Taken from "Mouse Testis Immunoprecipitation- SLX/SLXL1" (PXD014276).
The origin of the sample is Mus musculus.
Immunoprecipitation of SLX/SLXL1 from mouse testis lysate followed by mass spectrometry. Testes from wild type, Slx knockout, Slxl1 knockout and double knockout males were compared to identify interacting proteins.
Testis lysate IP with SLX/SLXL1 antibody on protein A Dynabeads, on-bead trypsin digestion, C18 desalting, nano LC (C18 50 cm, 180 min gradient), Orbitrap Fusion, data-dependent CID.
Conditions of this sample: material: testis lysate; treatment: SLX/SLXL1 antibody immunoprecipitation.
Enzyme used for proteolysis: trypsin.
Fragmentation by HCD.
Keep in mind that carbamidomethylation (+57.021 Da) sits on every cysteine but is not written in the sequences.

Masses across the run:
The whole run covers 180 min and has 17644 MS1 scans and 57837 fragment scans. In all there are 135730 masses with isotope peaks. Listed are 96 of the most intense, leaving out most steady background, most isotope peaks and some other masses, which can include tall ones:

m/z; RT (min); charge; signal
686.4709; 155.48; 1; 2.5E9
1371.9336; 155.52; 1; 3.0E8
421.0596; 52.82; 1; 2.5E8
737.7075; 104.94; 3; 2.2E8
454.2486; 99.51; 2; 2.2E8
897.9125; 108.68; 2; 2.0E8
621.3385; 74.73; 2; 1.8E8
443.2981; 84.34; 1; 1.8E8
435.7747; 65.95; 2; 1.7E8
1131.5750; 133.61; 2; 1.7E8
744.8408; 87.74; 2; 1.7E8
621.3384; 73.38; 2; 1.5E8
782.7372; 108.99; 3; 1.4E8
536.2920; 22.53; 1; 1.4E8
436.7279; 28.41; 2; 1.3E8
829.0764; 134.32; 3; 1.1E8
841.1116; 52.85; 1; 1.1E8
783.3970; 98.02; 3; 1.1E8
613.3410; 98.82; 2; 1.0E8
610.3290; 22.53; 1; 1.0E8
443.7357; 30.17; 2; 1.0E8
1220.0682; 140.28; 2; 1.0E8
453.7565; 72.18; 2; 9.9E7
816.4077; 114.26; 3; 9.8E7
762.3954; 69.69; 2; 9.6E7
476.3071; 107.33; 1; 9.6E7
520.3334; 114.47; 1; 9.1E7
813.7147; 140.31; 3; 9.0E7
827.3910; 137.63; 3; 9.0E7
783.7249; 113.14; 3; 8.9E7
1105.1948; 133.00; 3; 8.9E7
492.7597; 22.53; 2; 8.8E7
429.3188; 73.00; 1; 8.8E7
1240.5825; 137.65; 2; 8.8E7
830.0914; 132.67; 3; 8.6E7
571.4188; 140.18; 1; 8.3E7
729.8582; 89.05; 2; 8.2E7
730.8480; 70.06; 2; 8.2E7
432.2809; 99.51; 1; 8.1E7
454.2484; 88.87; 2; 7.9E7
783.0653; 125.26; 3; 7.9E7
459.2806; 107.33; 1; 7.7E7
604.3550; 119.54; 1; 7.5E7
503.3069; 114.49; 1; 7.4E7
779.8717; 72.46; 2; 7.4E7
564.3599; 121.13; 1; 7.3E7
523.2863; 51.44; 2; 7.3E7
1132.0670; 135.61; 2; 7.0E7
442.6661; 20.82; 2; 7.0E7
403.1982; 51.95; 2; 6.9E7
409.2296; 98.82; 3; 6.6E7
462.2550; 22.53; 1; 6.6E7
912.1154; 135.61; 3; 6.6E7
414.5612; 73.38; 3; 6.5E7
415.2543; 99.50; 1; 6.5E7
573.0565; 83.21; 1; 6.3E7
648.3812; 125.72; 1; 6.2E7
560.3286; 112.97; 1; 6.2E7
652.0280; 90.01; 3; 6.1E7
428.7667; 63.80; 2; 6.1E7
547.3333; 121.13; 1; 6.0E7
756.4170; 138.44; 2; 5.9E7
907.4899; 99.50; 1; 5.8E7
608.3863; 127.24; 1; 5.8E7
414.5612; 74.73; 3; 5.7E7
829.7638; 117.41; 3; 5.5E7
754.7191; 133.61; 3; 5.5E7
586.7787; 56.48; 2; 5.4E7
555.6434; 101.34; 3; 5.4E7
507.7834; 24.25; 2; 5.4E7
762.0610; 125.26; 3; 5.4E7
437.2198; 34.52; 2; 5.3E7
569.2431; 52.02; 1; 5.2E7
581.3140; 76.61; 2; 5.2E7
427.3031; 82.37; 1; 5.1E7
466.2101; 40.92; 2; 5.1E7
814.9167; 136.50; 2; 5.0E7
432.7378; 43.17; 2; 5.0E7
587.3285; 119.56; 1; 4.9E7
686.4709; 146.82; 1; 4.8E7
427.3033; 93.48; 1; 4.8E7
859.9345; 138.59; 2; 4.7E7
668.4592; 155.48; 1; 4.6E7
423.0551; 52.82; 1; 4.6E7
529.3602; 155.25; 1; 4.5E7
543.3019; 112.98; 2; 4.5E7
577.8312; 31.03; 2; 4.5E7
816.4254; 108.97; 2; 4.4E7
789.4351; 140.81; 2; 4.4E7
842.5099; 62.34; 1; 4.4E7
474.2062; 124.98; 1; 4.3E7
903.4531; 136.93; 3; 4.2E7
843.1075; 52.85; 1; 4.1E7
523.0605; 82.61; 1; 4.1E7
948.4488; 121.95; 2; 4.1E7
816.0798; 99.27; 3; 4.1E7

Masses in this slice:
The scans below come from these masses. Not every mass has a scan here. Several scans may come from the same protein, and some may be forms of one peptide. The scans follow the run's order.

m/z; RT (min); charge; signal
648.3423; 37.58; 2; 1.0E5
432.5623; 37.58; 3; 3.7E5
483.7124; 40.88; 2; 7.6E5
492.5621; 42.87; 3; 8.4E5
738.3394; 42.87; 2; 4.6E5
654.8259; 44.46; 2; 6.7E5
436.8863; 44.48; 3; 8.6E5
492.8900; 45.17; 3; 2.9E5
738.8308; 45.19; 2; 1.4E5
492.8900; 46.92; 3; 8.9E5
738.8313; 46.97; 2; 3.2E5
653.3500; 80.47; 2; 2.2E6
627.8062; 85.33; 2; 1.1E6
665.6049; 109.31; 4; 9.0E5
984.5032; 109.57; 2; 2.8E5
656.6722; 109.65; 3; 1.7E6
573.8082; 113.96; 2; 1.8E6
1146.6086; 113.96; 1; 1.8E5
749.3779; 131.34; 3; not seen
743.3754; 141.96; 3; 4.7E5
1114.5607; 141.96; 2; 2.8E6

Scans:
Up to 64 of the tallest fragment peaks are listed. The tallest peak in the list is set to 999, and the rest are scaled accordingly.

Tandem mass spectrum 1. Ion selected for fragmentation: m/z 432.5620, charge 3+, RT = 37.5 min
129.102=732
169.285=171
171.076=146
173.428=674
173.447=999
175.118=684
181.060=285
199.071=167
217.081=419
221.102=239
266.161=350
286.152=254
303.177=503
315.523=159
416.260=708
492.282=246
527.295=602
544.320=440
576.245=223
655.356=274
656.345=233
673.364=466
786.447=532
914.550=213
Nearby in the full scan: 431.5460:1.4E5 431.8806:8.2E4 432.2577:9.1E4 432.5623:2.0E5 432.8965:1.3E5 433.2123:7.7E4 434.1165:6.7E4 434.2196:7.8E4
Annotated peaks: y1 (175.118) | y2 (303.177) | y3 (416.260) | y4 (544.320) | y5 (673.364) | y6 (786.447) | y7 (914.550) | y2-NH3 (286.152) | y4-NH3 (527.295) | y5-H2O (655.356) | y5-NH3 (656.345) | a2 (217.081) | internal HK (266.161)
Candidate sequences: {"DEHKIEQLQR": "99%"}

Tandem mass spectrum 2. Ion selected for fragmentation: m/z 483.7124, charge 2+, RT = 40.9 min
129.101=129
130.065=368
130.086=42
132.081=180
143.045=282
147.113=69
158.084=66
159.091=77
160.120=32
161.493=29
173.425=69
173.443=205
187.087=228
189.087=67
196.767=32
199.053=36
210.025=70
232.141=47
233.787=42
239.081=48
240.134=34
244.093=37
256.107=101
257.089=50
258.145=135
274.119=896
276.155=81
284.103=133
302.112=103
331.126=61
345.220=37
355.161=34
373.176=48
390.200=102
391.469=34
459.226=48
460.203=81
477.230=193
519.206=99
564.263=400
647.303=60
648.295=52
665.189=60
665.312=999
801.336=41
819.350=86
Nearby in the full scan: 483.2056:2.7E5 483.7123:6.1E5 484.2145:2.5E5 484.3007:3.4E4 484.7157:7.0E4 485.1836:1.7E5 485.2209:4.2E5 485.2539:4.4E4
Annotated peaks: y1 (147.113) | y2 (276.155) | y3 (390.200) | y4 (477.230) | y5 (564.263) | y6 (665.312) | b2 (302.112) | y1-H2O (129.101) | y1-NH3 (130.086) | y2-H2O (258.145) | y3-NH3 (373.176) | y4-H2O (459.226) | y4-NH3 (460.203) | y6-H2O (647.303) | b2-H2O (284.103) | a2 (274.119) | internal TS (189.087) | internal NE (244.093) | internal SNE (331.126) | W immonium (159.091)
Candidate sequences: {"DWTSSNEK": "99%"}

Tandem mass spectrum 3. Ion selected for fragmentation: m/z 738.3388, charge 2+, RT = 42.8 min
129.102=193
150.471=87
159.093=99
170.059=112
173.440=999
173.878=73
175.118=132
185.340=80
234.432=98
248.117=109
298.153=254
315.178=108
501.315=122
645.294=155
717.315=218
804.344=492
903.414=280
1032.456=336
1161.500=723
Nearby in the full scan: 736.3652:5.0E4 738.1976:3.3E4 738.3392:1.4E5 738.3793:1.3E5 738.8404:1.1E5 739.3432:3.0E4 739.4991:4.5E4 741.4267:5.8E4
Annotated peaks: y1 (175.118) | y7 (717.315) | y8 (804.344) | y9 (903.414) | y10 (1032.456) | y11 (1161.500) | y12²⁺ (645.294) | b2 (315.178) | b2-NH3 (298.153) | W immonium (159.093)
Candidate sequences: {"WKEEVSGGNGPCR": "99%"}

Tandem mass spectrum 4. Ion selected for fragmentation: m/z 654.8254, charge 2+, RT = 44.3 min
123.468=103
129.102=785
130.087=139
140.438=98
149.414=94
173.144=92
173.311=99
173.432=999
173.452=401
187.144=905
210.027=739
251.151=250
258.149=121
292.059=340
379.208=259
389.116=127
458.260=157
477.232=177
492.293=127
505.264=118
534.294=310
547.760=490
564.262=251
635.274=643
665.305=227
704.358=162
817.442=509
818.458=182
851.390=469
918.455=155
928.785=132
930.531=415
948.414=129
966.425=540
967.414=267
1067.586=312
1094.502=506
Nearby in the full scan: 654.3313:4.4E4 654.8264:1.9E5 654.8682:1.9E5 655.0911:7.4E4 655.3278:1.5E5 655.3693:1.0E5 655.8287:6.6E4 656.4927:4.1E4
Against scan 2, this peptide measures about 342.23 Da heavier. Shared peaks include that scan's y4, y5 and y6.
Annotated peaks: y4 (477.232) | y5 (564.262) | y6 (665.305) | y7 (851.390) | y8 (966.425) | y9 (1094.502) | y9²⁺ (547.760) | b4 (458.260) | y1-H2O (129.102) | y1-NH3 (130.087) | y2-H2O (258.149) | y8-H2O (948.414) | a2 (187.144)
Candidate sequences: {"TIKDWTSSNEK": "99%"}
Probable co-eluting peptide: LQHLLAQQETK/2 at m/z 654.87, with b3 (379.208) | b4 (492.293) | y4 (505.264) | y6 (704.358) | y7 (817.442) | y8 (930.531) | y9 (1067.586)

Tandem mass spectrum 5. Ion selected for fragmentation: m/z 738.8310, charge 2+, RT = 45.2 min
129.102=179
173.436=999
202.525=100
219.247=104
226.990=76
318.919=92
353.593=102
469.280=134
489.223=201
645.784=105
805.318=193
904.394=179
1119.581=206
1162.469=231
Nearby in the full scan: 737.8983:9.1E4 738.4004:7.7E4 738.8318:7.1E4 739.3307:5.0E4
Compared with scan 3, the neutral mass is about 0.98 Da heavier. Moved by the same mass, divided by the ion's charge: that scan's y8 to 805.318, y9 to 904.394, y11 to 1162.469, y12²⁺ to 645.784.
Annotated peaks: y4 (489.223) | y8 (805.318) | y9 (904.394) | y11 (1162.469) | y12²⁺ (645.784)
Candidate sequences: {"WKEEVSGGN[Deamidated]GPCR": "90%"}

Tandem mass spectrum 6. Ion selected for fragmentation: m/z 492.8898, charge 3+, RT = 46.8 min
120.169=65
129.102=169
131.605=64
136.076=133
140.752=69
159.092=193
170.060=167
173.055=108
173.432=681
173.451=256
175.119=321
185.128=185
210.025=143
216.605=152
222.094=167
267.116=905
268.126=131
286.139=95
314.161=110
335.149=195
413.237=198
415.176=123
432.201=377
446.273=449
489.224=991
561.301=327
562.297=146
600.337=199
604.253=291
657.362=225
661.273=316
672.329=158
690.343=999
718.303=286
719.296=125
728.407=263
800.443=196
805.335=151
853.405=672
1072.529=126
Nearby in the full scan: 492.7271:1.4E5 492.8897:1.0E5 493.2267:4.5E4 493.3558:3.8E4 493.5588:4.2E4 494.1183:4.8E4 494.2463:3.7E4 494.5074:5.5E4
Against scan 3, the neutral mass is about 0.98 Da heavier. Recurring here: that scan's y1. Shifted by that mass: scan 3's y7 to 718.303, y8 to 805.335.
Annotated peaks: y1 (175.119) | y2 (335.149) | y3 (432.201) | y3²⁺ (216.605) | y4 (489.224) | y5 (604.253) | y6 (661.273) | y7 (718.303) | y8 (805.335) | b5 (672.329) | y3-NH3 (415.176) | W immonium (159.092)
Candidate sequences: {"WKEEVSGGN[Deamidated]GPCR": "99%"}

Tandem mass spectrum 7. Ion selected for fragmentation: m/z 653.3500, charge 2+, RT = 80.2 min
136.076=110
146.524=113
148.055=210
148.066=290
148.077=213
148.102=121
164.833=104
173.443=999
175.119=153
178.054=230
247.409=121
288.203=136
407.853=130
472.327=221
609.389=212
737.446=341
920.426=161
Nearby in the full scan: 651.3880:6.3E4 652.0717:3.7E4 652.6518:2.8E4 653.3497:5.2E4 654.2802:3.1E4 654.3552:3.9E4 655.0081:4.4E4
Annotated peaks: y1 (175.119) | y2 (288.203) | y4 (472.327) | y5 (609.389) | y6 (737.446)
Candidate sequences: {"[Gln->pyro-Glu]-QETQVQHALLR": "99%"}

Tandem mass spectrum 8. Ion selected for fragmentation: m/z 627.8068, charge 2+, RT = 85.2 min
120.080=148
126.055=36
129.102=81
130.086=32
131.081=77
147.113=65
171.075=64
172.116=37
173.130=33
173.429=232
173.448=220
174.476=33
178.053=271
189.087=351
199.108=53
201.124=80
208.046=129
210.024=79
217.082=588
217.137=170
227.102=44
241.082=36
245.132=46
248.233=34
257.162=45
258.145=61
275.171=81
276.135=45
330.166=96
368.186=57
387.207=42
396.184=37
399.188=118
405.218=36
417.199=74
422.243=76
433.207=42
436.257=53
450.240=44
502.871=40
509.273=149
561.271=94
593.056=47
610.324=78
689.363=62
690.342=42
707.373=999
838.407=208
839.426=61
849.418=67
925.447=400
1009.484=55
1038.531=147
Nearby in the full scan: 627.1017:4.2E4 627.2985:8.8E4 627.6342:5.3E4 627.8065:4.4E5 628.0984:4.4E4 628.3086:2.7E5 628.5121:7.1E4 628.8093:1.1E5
Annotated peaks: y1 (147.113) | y2 (275.171) | y3 (422.243) | y4 (509.273) | y5 (610.324) | y6 (707.373) | y7 (838.407) | y8 (925.447) | y9 (1038.531) | b2 (217.082) | b3 (330.166) | b4 (417.199) | y1-H2O (129.102) | y1-NH3 (130.086) | y2-H2O (257.162) | y2-NH3 (258.145) | y3-NH3 (405.218) | y6-H2O (689.363) | y6-NH3 (690.342) | b4-H2O (399.188) | a2 (189.087) | internal LS-CO (173.130) | internal PT (199.108) | internal LS (201.124) | internal FQ (276.135) | internal PTSF (433.207) | internal PTSFQ (561.271) | F immonium (120.080)
Candidate sequences: {"SELSMPTSFQK": "99%"}

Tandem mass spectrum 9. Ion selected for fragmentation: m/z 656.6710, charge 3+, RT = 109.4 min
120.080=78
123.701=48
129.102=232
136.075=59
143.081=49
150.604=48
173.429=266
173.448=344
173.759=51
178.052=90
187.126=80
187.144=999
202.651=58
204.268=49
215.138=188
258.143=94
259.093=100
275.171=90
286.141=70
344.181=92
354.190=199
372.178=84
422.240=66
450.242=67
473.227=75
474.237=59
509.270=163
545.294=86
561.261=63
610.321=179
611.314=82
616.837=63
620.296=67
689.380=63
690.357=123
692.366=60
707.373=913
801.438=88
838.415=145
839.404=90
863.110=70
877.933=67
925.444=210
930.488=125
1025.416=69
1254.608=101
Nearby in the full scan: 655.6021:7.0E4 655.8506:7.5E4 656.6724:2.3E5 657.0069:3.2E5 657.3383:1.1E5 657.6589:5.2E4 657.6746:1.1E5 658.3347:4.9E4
Against scan 8, the neutral mass is about 713.39 Da heavier. Shared peaks include scan 8's y2, y3, y4, y5, y6, y7 and y8. Shifted by that mass: that scan's b2 to 930.488 (b8 here).
Annotated peaks: y2 (275.171) | y3 (422.240) | y4 (509.270) | y5 (610.321) | y6 (707.373) | y6²⁺ (354.190) | y7 (838.415) | y8 (925.444) | y11 (1254.608) | b2 (215.138) | b3 (344.181) | b4 (473.227) | b7 (801.438) | b8 (930.488) | y1-H2O (129.102) | y2-NH3 (258.143) | a2 (187.144) | internal EE (259.093) | internal PTS (286.141) | internal LEE (372.178) | F immonium (120.080)
Candidate sequences: {"TLEELKSELSMPTSFQK": "99%"}

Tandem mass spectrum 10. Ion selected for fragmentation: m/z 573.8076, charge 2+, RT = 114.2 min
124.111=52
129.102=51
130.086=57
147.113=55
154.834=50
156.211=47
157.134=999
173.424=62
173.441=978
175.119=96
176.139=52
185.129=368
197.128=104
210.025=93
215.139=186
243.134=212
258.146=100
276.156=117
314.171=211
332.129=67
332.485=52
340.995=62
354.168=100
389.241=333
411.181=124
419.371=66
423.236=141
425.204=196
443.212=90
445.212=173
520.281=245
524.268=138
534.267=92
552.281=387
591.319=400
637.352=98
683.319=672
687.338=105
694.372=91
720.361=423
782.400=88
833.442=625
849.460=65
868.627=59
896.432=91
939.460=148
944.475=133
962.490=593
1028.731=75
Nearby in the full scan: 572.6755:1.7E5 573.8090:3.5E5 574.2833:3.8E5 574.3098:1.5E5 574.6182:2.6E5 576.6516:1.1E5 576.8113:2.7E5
Annotated peaks: y1 (147.113) | y2 (276.156) | y3 (389.241) | y4 (520.281) | y5 (591.319) | y6 (720.361) | y7 (833.442) | y8 (962.490) | b2 (185.129) | b3 (314.171) | y1-H2O (129.102) | y1-NH3 (130.086) | y2-H2O (258.146) | y8-H2O (944.475) | a2 (157.134) | internal LE-CO (215.139) | internal LE (243.134) | internal EAM (332.129) | internal ELEA (443.212) | internal LEAM (445.212)
Candidate sequences: {"ALELEAMLEK": "99%"}
Probable co-eluting peptide: LCHLLGMNVMEFTR/3 at m/z 574.28, with y1 (175.119) | b3 (411.181) | y3 (423.236) | b4 (524.268) | y4 (552.281) | b5 (637.352) | y5 (683.319) | b6 (694.372) | y7 (896.432) | b8 (939.460)

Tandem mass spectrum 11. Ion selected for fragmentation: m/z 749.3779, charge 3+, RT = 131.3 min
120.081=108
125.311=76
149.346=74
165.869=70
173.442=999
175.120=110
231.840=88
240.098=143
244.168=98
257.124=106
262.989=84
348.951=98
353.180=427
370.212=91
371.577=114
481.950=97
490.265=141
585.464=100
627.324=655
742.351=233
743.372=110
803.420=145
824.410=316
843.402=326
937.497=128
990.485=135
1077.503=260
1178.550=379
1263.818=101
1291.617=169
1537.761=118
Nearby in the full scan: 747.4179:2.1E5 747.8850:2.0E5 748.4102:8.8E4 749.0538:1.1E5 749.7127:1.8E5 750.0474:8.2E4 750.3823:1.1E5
Annotated peaks: y1 (175.120) | y4 (490.265) | y5 (627.324) | y6 (742.351) | y7 (843.402) | y9 (1077.503) | y10 (1178.550) | b2 (257.124) | b3 (370.212) | b2-NH3 (240.098) | b3-NH3 (353.180) | b8-H2O (824.410) | b9-H2O (937.497) | precursor-H2O³⁺ (743.372) | F immonium (120.081)
Candidate sequences: {"QQLLCAAGLLTSFTN[Deamidated]HTVDR": "99%"}

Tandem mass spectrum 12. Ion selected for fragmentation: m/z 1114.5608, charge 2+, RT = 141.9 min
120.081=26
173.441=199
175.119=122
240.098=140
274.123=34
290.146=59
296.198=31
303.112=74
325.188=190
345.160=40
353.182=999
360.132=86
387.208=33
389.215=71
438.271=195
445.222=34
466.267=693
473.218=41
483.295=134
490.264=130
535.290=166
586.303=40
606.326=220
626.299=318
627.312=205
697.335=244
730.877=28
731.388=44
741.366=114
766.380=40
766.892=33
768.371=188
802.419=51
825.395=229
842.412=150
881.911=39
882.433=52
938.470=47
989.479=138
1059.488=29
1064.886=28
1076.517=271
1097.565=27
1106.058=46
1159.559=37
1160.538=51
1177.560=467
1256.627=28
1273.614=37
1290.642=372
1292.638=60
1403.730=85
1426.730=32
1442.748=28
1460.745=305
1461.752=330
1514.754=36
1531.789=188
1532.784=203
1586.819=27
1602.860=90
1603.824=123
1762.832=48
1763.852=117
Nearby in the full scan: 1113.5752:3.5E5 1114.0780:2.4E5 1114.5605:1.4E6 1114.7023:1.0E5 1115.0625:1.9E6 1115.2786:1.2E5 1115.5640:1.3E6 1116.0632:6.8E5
Annotated peaks: y1 (175.119) | y2 (290.146) | y3 (389.215) | y4 (490.264) | y6 (741.366) | y7 (842.412) | y8 (989.479) | y9 (1076.517) | y10 (1177.560) | y11 (1290.642) | y12 (1403.730) | y13 (1460.745) | y13²⁺ (730.877) | y14 (1531.789) | b2 (240.098) | b3 (353.182) | b4 (466.267) | b5 (626.299) | b6 (697.335) | b7 (768.371) | b8 (825.395) | b9 (938.470) | y9-NH3 (1059.488) | y10-H2O (1159.559) | y10-NH3 (1160.538) | y11-NH3 (1273.614) | y13-H2O (1442.748) | y14-NH3 (1514.754) | a3 (325.188) | a4 (438.271) | precursor-NH3²⁺ (1106.058) | internal LC (274.123) | internal CAA (303.112) | internal LCA (345.160) | internal CAAG (360.132) | internal LLC (387.208) | F immonium (120.081) | y13 13C (1461.752) | y14 13C (1532.784)
Candidate sequences: {"[Gln->pyro-Glu]-QQLLCAAGLLTSFTNHTVDR": "99%"}

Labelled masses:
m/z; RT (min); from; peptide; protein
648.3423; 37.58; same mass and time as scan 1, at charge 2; DEHKIEQLQR; Pcnt
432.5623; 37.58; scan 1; DEHKIEQLQR; Pcnt
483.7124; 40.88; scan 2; DWTSSNEK; Pcnt
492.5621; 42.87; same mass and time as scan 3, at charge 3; WKEEVSGGNGPCR; Pcnt
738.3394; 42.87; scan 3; WKEEVSGGNGPCR; Pcnt
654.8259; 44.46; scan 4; TIKDWTSSNEK; Pcnt
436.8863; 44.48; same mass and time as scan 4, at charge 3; TIKDWTSSNEK; Pcnt
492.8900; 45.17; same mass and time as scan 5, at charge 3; WKEEVSGGN[Deamidated]GPCR; Pcnt
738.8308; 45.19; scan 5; WKEEVSGGN[Deamidated]GPCR; Pcnt
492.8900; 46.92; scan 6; WKEEVSGGN[Deamidated]GPCR; Pcnt
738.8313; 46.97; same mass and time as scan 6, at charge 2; WKEEVSGGN[Deamidated]GPCR; Pcnt
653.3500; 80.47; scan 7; [Gln->pyro-Glu]-QETQVQHALLR; Pcnt
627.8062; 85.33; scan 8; SELSMPTSFQK; Pcnt
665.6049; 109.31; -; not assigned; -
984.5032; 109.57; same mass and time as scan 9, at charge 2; TLEELKSELSMPTSFQK; Pcnt
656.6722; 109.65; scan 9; TLEELKSELSMPTSFQK; Pcnt
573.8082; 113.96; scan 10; ALELEAMLEK; Pcnt
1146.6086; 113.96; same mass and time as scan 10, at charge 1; ALELEAMLEK; Pcnt
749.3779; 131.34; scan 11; QQLLCAAGLLTSFTN[Deamidated]HTVDR; Pcnt
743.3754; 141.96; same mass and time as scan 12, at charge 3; [Gln->pyro-Glu]-QQLLCAAGLLTSFTNHTVDR; Pcnt
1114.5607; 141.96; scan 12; [Gln->pyro-Glu]-QQLLCAAGLLTSFTNHTVDR; Pcnt

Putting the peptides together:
- Scans 1, 2, 3, 4, 5, 6, 7, 8, 9, 10, 11 and 12: 9 peptides of Pericentrin (Pcnt, P48725). These scans cover residues 2423-2433, 2442-2451, 2489-2498, 2505-2517, 2542-2572 and 2580-2596 of its 2898 residues.